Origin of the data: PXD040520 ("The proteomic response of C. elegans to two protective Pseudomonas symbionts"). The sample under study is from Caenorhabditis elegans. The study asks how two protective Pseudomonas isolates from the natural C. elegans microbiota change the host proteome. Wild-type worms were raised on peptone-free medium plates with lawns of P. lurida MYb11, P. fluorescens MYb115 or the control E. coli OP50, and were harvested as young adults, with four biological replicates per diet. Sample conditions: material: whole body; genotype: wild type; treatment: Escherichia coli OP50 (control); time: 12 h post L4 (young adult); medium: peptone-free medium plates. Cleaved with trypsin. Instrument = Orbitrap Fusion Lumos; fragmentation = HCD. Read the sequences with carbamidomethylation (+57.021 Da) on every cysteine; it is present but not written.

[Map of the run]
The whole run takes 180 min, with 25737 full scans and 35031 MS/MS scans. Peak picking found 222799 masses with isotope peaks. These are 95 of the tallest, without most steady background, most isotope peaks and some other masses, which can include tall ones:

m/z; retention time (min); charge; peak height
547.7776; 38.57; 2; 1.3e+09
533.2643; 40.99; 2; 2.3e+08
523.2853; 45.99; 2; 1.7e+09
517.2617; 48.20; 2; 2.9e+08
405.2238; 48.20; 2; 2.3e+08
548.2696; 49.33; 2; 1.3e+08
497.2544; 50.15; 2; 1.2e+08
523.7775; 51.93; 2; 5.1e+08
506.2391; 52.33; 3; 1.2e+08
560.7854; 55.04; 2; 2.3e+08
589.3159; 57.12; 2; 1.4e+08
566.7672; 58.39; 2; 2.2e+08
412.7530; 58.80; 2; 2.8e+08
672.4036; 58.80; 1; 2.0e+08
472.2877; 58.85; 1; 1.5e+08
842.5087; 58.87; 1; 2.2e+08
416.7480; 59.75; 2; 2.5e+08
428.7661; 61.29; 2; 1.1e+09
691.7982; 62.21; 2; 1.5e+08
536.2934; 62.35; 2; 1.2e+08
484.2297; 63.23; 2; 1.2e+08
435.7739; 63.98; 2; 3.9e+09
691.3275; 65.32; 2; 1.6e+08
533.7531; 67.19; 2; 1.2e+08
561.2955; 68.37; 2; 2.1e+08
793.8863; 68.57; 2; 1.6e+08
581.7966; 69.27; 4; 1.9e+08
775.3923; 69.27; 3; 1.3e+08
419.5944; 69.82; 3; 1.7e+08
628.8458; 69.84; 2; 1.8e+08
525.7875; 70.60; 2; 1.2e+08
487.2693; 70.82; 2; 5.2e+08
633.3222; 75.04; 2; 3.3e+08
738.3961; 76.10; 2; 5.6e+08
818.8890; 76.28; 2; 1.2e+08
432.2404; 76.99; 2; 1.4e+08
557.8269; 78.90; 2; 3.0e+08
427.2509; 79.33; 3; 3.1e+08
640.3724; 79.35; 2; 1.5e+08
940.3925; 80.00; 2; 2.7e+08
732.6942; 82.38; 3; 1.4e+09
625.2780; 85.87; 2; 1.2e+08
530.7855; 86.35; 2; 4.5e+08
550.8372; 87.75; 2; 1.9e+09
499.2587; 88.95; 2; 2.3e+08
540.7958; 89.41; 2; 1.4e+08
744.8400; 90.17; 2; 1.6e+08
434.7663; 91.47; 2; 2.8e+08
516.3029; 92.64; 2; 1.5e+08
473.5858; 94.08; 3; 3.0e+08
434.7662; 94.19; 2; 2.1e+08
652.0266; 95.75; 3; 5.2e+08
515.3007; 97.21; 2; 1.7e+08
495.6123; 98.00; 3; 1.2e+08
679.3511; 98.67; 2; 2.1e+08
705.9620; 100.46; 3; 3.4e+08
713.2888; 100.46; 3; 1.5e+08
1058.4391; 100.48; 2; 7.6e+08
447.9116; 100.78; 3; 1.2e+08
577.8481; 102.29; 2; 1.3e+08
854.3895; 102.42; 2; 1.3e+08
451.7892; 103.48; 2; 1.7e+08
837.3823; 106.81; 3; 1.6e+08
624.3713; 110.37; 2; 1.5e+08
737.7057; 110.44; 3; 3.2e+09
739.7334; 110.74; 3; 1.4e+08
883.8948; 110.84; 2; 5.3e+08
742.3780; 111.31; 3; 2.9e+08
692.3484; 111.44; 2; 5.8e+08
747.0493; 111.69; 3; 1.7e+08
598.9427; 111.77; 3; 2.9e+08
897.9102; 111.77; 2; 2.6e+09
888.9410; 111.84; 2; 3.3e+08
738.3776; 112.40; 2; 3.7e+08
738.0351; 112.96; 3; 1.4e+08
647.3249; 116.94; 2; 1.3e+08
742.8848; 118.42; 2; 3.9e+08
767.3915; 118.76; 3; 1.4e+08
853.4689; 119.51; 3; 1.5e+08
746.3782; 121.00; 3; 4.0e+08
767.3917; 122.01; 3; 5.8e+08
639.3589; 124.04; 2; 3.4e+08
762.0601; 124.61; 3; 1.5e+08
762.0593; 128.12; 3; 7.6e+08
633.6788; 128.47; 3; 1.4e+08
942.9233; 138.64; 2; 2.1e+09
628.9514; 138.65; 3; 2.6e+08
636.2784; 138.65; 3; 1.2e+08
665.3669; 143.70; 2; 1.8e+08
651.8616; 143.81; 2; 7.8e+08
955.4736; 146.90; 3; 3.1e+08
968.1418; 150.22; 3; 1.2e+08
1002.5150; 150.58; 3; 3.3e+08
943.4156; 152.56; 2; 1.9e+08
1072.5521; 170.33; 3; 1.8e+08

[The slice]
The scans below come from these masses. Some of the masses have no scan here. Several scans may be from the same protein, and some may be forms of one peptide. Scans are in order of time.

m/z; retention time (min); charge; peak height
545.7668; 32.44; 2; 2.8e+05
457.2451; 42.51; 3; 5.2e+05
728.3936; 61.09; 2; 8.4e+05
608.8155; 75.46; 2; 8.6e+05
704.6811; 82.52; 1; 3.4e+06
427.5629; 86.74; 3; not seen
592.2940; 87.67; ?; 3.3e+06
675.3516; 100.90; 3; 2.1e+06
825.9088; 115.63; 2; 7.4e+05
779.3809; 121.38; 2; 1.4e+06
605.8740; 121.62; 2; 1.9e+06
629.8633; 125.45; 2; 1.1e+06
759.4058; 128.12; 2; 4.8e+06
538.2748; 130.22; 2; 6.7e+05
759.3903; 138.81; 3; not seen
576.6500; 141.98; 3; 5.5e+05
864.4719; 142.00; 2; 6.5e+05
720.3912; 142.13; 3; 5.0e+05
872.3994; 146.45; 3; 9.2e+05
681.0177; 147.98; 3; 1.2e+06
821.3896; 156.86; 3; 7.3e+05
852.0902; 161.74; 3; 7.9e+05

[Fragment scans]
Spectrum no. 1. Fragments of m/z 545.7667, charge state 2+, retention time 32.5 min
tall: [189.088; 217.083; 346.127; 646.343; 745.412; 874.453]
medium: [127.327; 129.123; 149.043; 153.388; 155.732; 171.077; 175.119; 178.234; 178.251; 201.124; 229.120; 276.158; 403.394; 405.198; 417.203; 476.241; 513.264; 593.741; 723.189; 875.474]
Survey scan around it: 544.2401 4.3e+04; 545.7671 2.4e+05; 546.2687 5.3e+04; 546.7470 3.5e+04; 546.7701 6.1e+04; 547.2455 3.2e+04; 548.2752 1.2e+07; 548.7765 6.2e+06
Explained peaks:
y2	276.158
y3	405.198
y4	476.241
y6	646.343
y7	745.412
y8	874.453
b2	217.083
b3	346.127
a2	189.088
internal EV-CO	201.124
internal EV	229.120
Best hit: SEEVVAAEEK [confident]
Source protein: AT hook Transcription Factor family (attf-2, O17406)

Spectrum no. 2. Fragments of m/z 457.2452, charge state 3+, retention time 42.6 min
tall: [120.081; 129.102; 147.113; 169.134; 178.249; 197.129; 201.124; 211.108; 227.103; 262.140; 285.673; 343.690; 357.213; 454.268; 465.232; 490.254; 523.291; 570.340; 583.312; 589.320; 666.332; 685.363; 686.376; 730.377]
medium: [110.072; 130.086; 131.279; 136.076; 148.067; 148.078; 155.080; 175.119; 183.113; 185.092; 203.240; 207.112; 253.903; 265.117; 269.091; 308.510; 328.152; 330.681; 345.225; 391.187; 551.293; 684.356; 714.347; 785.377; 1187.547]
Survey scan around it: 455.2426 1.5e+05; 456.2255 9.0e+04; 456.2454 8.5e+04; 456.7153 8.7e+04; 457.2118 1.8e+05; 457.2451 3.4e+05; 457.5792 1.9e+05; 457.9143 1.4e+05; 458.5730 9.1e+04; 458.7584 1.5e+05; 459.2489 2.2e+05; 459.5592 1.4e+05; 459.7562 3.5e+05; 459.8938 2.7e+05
Explained peaks:
y1	147.113
y2	262.140
y3	391.187
y4	490.254
y5	589.320
y6	686.376
y6(2+)	343.690
b3	357.213
b4	454.268
b5	583.312
b6	684.356
y1-H2O	129.102
y1-NH3	130.086
precursor(2+)	685.363
internal PET	328.152
Best hit: KEVPETPVVEDK [confident]
Source protein: AT hook Transcription Factor family (attf-2, O17406)

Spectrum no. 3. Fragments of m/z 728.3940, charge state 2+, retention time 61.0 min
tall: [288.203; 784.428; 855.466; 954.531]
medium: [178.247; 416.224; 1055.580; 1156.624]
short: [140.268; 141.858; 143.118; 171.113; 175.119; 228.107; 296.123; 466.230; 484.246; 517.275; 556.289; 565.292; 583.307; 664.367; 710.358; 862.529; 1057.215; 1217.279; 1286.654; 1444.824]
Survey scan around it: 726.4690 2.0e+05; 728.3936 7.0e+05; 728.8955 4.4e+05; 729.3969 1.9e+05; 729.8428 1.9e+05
Explained peaks:
y1	175.119
y4	416.224
y5	517.275
y8	784.428
y9	855.466
y10	954.531
y11	1055.580
y12	1156.624
b2	171.113
b6-H2O	583.307
a2	143.118
Best hit: VAETTVAPVATPSGR [confident]
Source protein: AT hook Transcription Factor family (attf-2, O17406)

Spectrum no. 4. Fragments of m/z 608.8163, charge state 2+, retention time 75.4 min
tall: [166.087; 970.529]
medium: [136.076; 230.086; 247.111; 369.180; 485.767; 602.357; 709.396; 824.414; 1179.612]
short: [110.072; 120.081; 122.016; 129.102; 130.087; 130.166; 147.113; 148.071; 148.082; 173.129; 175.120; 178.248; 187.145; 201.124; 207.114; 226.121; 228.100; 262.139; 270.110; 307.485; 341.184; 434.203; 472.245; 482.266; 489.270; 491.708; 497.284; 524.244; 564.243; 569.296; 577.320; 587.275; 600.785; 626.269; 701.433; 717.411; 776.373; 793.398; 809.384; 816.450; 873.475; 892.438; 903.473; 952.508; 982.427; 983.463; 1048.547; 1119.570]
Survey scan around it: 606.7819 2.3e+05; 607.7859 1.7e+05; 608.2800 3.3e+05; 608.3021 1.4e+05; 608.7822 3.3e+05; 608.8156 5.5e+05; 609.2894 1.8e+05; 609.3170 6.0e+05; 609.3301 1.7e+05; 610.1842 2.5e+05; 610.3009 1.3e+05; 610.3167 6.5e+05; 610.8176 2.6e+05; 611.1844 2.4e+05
Explained peaks:
y1	147.113
y2	262.139
y4	489.270
y5	602.357
y6	701.433
y7	816.450
y8	873.475
y9	970.529
y9(2+)	485.767
b2	247.111
y1-H2O	129.102
y1-NH3	130.087
y4-NH3	472.245
y9-H2O	952.508
internal PGD	270.110
internal PGDV	369.180
internal PGDVI	482.266
Best hit: VM(ox)PGDVIQVDK [confident]
Source protein: RuvB-like 2 (ruvb-2, Q9GZH2)

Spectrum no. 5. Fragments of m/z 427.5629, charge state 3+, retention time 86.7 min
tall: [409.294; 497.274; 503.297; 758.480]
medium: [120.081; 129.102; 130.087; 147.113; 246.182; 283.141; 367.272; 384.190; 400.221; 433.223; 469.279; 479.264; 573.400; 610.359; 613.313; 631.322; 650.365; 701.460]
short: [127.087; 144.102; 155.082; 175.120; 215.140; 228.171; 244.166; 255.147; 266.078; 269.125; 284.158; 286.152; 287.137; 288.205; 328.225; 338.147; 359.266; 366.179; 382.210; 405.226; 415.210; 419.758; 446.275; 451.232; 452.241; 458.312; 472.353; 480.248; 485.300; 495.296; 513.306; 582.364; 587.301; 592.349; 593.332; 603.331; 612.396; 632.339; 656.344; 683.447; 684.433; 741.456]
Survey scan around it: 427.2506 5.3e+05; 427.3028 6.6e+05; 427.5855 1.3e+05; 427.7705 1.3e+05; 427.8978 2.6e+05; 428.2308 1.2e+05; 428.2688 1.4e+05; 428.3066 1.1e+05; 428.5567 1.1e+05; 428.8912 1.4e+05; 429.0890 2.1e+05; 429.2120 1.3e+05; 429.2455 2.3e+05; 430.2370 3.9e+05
Explained peaks:
y1	175.120
y2	288.205
y4	446.275
y5	503.297
y6	650.365
b2	286.152
b3	433.223
b5	631.322
b2-NH3	269.125
b3-H2O	415.210
b5-H2O	613.313
a3	405.226
a5	603.331
imm F	120.081
Best hit: ERFPTFGSALR [confident]
Source protein: Pescadillo homolog (lpd-7, Q95Y89)

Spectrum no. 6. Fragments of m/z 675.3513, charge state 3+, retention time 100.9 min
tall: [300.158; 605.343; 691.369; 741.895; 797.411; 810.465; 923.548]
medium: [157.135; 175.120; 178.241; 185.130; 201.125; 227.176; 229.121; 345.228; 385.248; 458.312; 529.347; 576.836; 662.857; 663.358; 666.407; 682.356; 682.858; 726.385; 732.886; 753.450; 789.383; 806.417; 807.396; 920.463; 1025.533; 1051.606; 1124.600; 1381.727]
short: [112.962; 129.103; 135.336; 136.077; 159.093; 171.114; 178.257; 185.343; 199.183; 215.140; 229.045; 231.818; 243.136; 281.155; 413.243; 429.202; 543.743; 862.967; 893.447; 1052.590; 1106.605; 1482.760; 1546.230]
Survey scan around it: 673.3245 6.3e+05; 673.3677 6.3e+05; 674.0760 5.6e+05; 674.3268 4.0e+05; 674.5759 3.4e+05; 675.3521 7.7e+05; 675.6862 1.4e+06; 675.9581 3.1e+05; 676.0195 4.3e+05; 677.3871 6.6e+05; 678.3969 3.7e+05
Explained peaks:
y1	175.120
y3	345.228
y4	458.312
y5	529.347
y6	666.407
y7	753.450
y8	810.465
y9	923.548
y10	1051.606
y11(2+)	576.836
y12(2+)	605.343
y13(2+)	662.857
y14	1381.727
y14(2+)	691.369
y15(2+)	741.895
y16(2+)	806.417
y17(2+)	862.967
y18(2+)	920.463
b2	185.130
b3	300.158
b4	413.243
y14-H2O(2+)	682.356
y14-NH3(2+)	682.858
y15-H2O(2+)	732.886
y16-H2O(2+)	797.411
a2	157.135
a4	385.248
internal LG	171.114
internal DI-CO	201.125
internal IE-CO	215.140
internal DI	229.121
internal IE	243.136
internal ADIE	429.202
y13(2+) M+1	663.358
Best hit: LADIETGN(deam)GTQLGSHALAVR [confident]
Source protein: Mitotic checkpoint protein bub-3 (bub-3, Q9XWH0)

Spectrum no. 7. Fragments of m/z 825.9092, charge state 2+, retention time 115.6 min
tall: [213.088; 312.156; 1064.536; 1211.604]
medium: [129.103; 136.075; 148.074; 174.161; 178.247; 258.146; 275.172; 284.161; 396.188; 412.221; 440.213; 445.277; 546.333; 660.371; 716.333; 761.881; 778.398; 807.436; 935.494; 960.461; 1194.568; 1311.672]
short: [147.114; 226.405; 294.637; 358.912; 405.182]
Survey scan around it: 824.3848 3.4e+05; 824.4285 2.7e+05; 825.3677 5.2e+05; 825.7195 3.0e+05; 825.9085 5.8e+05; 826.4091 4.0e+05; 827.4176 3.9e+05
Explained peaks: no ion series assigned
Best hit: not identified

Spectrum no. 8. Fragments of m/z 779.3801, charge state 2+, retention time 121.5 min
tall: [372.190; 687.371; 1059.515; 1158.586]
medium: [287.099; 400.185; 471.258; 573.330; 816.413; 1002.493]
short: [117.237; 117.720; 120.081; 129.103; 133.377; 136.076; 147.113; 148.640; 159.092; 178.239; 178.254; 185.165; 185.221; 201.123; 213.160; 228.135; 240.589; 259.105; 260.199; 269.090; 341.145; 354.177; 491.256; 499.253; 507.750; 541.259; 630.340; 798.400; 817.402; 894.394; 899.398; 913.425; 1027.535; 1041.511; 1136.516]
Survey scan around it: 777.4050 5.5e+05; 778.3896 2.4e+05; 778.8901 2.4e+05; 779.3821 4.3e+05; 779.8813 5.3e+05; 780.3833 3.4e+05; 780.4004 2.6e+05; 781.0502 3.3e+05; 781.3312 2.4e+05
Explained peaks:
y1	147.113
y2	260.199
y5	573.330
y7	687.371
y8	816.413
y9	1002.493
y10	1059.515
y11	1158.586
b4	287.099
b5	400.185
b6	499.253
y1-H2O	129.103
y8-H2O	798.400
y10-H2O	1041.511
b4-H2O	269.090
a4	259.105
a5	372.190
a6	471.258
internal IV-CO	185.165
internal IV	213.160
internal GGI	228.135
internal EGGP	341.145
imm W	159.092
Best hit: N(deam)GGGIVGWEGGPTDLK [confident]
Source protein: Pescadillo homolog (lpd-7, Q95Y89)

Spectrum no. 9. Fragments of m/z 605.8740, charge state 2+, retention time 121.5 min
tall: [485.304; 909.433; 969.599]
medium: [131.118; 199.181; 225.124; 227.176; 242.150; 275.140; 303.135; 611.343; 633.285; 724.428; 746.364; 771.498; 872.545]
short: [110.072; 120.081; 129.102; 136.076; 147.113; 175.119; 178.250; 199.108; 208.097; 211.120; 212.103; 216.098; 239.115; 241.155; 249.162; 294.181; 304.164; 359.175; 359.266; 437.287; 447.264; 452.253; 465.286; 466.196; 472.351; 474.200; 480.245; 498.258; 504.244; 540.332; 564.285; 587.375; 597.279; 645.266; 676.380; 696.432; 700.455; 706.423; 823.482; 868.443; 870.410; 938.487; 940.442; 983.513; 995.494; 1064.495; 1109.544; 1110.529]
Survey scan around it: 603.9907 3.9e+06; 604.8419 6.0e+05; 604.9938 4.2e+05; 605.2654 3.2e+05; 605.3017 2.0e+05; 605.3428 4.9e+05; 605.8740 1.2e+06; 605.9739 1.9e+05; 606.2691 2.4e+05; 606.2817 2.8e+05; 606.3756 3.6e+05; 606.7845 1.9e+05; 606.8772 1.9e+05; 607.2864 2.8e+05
Explained peaks:
y1	147.113
y3	359.266
y4	472.351
y5	587.375
y6	700.455
y7	771.498
y8	872.545
y9	969.599
y9(2+)	485.304
b2	242.150
y1-H2O	129.102
y10-H2O(2+)	540.332
b2-NH3	225.124
internal PTALD	498.258
internal PTALDL	611.343
Best hit: LQPTALDLLVK [confident]
Source protein: RuvB-like 2 (ruvb-2, Q9GZH2)

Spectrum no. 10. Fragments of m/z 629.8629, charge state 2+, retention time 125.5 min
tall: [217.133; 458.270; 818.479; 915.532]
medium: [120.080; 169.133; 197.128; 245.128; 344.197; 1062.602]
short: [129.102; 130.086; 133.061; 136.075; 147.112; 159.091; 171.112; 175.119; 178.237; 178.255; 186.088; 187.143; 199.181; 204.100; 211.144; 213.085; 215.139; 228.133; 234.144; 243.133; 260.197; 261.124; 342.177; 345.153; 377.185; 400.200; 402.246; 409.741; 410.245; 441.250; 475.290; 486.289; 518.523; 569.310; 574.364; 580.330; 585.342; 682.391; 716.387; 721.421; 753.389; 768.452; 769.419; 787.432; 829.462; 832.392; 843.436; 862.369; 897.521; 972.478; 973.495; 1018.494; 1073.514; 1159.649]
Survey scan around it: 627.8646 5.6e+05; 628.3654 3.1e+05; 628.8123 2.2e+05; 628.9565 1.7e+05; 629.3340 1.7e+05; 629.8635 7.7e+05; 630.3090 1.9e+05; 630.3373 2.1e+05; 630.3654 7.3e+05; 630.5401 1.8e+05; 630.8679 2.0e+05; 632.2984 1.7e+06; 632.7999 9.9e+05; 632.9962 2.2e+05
Explained peaks:
y1	147.112
y2	234.144
y4	475.290
y5	574.364
y6	721.421
y7	818.479
y7(2+)	409.741
y8	915.532
y8(2+)	458.270
y9	1062.602
y10	1159.649
y10(2+)	580.330
b2	197.128
b3	344.197
b4	441.250
y1-H2O	129.102
y1-NH3	130.086
y8-H2O	897.521
a2	169.133
internal PF-CO	217.133
internal VQ	228.133
internal PF	245.128
internal PPFVQ	569.310
internal PFVQI	585.342
internal PPFVQI	682.391
imm F	120.080
Best hit: VPFPPFVQISK [confident]
Source protein: Mitotic checkpoint protein bub-3 (bub-3, Q9XWH0)

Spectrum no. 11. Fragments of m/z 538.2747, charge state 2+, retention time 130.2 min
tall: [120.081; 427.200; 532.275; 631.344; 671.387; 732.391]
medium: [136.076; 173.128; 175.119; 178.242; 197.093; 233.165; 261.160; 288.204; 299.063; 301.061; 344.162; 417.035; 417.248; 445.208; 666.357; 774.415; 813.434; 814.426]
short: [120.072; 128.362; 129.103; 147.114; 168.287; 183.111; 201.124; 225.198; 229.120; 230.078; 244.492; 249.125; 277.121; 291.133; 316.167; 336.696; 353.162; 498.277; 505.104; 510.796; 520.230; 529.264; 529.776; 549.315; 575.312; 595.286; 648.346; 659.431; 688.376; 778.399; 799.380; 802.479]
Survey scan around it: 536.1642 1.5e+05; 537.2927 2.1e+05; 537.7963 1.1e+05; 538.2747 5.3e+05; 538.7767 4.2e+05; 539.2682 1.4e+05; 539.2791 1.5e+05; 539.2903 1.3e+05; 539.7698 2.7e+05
Explained peaks: no ion series assigned
Best hit: unknown

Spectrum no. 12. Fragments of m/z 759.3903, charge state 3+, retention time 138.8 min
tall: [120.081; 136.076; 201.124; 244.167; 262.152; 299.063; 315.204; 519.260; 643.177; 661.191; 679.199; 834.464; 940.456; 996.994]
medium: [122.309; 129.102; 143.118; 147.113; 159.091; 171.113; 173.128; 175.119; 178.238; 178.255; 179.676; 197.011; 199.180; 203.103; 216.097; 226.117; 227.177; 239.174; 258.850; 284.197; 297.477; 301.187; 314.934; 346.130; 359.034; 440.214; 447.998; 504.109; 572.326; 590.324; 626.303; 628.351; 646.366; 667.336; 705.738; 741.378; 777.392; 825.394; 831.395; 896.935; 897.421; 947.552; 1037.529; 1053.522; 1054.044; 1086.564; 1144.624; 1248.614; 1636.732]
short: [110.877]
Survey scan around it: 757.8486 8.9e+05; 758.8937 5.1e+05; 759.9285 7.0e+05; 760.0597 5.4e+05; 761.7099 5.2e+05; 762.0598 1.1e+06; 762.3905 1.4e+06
Explained peaks:
y1	147.113
y2	244.167
y5	667.336
y7	940.456
y8	1037.529
y8(2+)	519.260
y10	1248.614
y14(2+)	896.935
y16(2+)	996.994
y17(2+)	1053.522
b2	171.113
b3	284.197
y1-H2O	129.102
a2	143.118
imm F	120.081
Best hit: GLLLSCIRDPNPCIFFEPK [confident]
Source protein: 2-oxoisovalerate dehydrogenase subunit beta, mitochondrial (bckd-1b, Q93619)

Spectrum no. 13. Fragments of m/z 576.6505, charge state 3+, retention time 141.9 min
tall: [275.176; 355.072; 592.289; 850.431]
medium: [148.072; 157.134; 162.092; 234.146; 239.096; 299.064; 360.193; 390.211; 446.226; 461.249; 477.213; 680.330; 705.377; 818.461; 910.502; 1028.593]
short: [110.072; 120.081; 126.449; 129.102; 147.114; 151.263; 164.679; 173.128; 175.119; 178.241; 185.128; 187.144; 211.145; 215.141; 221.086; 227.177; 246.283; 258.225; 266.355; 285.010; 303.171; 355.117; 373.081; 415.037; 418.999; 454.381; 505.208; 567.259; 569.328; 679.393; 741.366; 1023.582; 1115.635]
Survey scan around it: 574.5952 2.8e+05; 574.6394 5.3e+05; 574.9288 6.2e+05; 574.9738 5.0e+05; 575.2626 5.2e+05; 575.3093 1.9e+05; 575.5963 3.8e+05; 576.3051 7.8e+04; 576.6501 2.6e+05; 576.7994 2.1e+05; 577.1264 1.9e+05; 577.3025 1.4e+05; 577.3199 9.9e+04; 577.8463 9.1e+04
Explained peaks:
y1	175.119
y3	390.211
y4	461.249
y5	592.289
y6	705.377
y7	818.461
y9	1028.593
y10	1115.635
y12(2+)	679.393
b2	185.128
b9	910.502
b10	1023.582
a2	157.134
Best hit: AIEGELSPLIIMATNR [confident]
Source protein: RuvB-like 2 (ruvb-2, Q9GZH2)

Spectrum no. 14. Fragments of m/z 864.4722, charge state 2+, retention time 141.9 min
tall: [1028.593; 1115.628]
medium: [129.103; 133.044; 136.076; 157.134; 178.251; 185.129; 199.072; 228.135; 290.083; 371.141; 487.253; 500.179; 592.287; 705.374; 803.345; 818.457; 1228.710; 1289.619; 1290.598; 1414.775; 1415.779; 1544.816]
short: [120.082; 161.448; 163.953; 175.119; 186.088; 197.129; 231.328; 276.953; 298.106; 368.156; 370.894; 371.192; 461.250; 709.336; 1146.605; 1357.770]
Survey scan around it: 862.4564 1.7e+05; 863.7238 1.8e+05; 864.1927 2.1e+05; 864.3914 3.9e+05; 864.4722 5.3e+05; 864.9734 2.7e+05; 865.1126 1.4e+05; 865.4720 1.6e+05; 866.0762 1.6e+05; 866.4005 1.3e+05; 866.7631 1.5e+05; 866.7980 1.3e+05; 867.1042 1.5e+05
The same neutral mass as scan 13, in a different charge state and at about the same time. The peaks in common include that scan's b2, y1, y4, y5, y6, y7, y9 and y10.
Explained peaks:
y1	175.119
y4	461.250
y5	592.287
y6	705.374
y7	818.457
y9	1028.593
y10	1115.628
y11	1228.710
y13	1414.775
b2	185.129
b4	371.192
a2	157.134
y13 M+1	1415.779
Best hit: AIEGELSPLIIMATNR [confident]
Source protein: RuvB-like 2 (ruvb-2, Q9GZH2)

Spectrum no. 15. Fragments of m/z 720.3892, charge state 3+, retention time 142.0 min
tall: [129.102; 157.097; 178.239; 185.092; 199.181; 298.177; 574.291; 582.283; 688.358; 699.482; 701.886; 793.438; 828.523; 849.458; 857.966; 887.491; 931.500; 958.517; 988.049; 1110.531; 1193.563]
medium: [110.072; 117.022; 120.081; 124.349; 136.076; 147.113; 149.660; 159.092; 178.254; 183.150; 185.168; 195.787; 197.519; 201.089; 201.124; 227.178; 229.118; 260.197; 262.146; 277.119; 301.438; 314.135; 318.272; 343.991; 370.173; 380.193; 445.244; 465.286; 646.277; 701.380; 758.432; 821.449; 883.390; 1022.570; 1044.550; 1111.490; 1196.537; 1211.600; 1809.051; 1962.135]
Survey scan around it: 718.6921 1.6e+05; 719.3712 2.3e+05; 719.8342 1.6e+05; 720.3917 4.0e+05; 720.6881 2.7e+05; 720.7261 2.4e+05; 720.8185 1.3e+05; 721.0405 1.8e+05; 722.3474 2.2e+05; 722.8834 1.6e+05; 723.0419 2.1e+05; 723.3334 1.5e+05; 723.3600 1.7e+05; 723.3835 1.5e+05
Explained peaks:
y1	147.113
y2	260.197
y7	699.482
y8	828.523
y9(2+)	465.286
y13(2+)	701.380
y15(2+)	793.438
y16(2+)	857.966
y17(2+)	931.500
y18(2+)	988.049
b2	185.092
b3	298.177
b4	445.244
b5	574.291
y1-H2O	129.102
y16-NH3(2+)	849.458
a2	157.097
imm F	120.081
y13(2+) M+1	701.886
Best hit: SPLFEAIDKNDTEAALALLK [confident]
Source protein: Dauer abnormal formation protein 25 (daf-25, Q9N3Q8)

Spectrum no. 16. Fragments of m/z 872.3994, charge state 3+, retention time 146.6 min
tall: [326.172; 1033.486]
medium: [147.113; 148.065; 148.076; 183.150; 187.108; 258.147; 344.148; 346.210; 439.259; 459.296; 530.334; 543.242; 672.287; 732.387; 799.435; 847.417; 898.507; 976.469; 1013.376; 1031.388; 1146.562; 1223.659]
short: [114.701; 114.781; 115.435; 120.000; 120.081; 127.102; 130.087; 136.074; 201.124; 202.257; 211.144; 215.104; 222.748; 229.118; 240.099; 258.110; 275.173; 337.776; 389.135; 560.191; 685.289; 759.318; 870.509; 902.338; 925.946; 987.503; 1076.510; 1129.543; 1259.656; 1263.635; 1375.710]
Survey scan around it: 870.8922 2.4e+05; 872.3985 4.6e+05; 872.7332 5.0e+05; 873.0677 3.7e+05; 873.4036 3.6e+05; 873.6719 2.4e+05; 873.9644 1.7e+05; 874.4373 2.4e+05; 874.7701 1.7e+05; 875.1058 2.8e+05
Explained peaks:
y1	147.113
y2	275.173
y3	346.210
y4	459.296
y5	530.334
y7	732.387
y8	847.417
y9	976.469
y10	1033.486
y11	1146.562
y12	1259.656
b2	215.104
b3	344.148
b5	543.242
b6	672.287
b8	902.338
b9	1031.388
y1-NH3	130.087
y2-NH3	258.147
y11-NH3	1129.543
b9-H2O	1013.376
a2	187.108
internal PL-CO	183.150
internal VE-CO	201.124
internal PL	211.144
internal VE	229.118
internal EQ-H2O	240.099
internal EQ	258.110
internal PLD	326.172
internal GEDS	389.135
internal PLDL	439.259
Best hit: DVEQAEDDEPLDLLGEDSDALAQK [confident]
Source protein: Pescadillo homolog (lpd-7, Q95Y89)

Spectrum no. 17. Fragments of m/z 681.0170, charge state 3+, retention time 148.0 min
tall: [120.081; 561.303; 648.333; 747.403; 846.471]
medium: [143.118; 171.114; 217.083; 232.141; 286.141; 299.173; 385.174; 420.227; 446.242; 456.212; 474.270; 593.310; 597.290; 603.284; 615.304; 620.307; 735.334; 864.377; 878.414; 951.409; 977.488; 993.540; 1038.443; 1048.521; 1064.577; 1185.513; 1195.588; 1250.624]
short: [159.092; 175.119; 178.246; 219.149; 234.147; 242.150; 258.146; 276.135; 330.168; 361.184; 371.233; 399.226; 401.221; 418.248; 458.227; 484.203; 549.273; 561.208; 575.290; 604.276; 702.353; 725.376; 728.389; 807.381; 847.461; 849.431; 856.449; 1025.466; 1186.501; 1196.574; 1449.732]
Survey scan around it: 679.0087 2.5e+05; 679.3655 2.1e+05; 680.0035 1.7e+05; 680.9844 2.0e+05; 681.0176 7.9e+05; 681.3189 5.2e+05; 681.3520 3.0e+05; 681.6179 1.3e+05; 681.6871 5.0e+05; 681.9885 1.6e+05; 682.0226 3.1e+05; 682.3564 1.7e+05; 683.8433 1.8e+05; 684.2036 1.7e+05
Explained peaks:
y1	175.119
y2	232.141
y3	361.184
y4	474.270
y5	561.303
y6	648.333
y7	747.403
y8	846.471
y9	993.540
y10	1064.577
b2	171.114
b3	299.173
b4	446.242
b5	593.310
b10	1048.521
b11	1195.588
a2	143.118
a4	418.248
internal QF	276.135
internal SIE	330.168
internal PTGE	385.174
internal PTGEA	456.212
internal PTGEAF	603.284
imm F	120.081
Best hit: AVQFFPTGEAFVVSSIEGR [confident]
Source protein: Mitotic checkpoint protein bub-3 (bub-3, Q9XWH0)

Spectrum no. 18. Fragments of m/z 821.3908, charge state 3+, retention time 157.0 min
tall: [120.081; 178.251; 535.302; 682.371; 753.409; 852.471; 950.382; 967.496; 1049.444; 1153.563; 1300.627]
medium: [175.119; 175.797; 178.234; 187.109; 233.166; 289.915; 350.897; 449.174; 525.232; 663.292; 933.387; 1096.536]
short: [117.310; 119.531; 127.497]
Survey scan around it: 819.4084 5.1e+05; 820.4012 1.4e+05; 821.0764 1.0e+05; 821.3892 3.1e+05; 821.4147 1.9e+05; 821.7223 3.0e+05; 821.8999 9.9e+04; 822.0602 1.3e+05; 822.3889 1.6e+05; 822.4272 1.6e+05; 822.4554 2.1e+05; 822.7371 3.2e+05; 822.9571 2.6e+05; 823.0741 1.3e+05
Explained peaks:
y1	175.119
y5	535.302
y6	682.371
y7	753.409
y8	852.471
y9	967.496
y10	1096.536
y11	1153.563
y12	1300.627
b9	950.382
b10	1049.444
imm F	120.081
Best hit: IAM(ox)ETDDSAVLFGEDVAFGGVFR [confident]
Source protein: 2-oxoisovalerate dehydrogenase subunit beta, mitochondrial (bckd-1b, Q93619)

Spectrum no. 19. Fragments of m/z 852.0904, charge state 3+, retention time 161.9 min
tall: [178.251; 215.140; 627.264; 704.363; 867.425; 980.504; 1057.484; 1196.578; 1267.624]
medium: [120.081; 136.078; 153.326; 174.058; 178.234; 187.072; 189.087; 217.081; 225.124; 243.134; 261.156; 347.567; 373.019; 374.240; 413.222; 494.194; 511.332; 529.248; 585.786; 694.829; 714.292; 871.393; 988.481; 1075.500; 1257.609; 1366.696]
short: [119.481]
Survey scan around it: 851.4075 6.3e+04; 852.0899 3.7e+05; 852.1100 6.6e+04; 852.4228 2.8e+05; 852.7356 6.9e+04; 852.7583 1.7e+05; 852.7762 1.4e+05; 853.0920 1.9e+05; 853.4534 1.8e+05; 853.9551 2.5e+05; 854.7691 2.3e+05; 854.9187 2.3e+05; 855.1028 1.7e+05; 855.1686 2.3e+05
Explained peaks:
y2	261.156
y3	374.240
y6	704.363
y7	867.425
y8	980.504
y10	1196.578
y11	1267.624
y12	1366.696
b2	243.134
b9	988.481
b10	1075.500
b2-H2O	225.124
b6-H2O	627.264
b8-H2O	871.393
b10-H2O	1057.484
a2	215.140
internal GE	187.072
internal DT-CO	189.087
internal DT	217.081
internal YSNE	494.194
imm F	120.081
imm Y	136.078
Best hit: ELGEDTPFVSIVASEIYSNEINK [confident]
Source protein: RuvB-like 2 (ruvb-2, Q9GZH2)

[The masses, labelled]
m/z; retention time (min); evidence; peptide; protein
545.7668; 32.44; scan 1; SEEVVAAEEK; attf-2
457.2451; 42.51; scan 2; KEVPETPVVEDK; attf-2
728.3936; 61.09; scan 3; VAETTVAPVATPSGR; attf-2
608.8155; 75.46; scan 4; VM(ox)PGDVIQVDK; ruvb-2
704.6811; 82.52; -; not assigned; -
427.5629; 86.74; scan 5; ERFPTFGSALR; lpd-7
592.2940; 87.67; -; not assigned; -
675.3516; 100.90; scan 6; LADIETGN(deam)GTQLGSHALAVR; bub-3
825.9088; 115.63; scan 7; not assigned; -
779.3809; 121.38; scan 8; N(deam)GGGIVGWEGGPTDLK; lpd-7
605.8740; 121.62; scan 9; LQPTALDLLVK; ruvb-2
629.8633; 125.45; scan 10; VPFPPFVQISK; bub-3
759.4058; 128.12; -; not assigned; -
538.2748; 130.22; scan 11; not assigned; -
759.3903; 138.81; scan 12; GLLLSCIRDPNPCIFFEPK; bckd-1b
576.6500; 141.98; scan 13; AIEGELSPLIIMATNR; ruvb-2
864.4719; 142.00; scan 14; AIEGELSPLIIMATNR; ruvb-2
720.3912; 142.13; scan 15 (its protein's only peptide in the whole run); SPLFEAIDKNDTEAALALLK; daf-25 (rests on one peptide)
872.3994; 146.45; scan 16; DVEQAEDDEPLDLLGEDSDALAQK; lpd-7
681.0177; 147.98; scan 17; AVQFFPTGEAFVVSSIEGR; bub-3
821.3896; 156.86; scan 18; IAM(ox)ETDDSAVLFGEDVAFGGVFR; bckd-1b
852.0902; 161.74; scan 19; ELGEDTPFVSIVASEIYSNEINK; ruvb-2

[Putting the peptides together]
- Scans 1, 2 and 3: 3 peptides of AT hook Transcription Factor family (attf-2, O17406). These scans cover residues 138-147, 158-169 and 211-225 of its 415 residues.
- Scans 4, 9, 13, 14 and 19: 4 peptides of RuvB-like 2 (ruvb-2, Q9GZH2). These scans cover residues 89-111, 183-193, 311-326 and 378-388 of its 448 residues.
- Scans 5, 8 and 16: 3 peptides of Pescadillo homolog (lpd-7, Q95Y89). These scans cover residues 122-132, 280-303 and 336-351 of its 531 residues.
- Scans 6, 10 and 17: 3 peptides of Mitotic checkpoint protein bub-3 (bub-3, Q9XWH0). These scans cover residues 18-28, 94-113 and 199-217 of its 343 residues.
- Scans 12 and 18: 2 peptides of 2-oxoisovalerate dehydrogenase subunit beta, mitochondrial (bckd-1b, Q93619). These scans cover residues 57-79 and 197-215 of its 366 residues.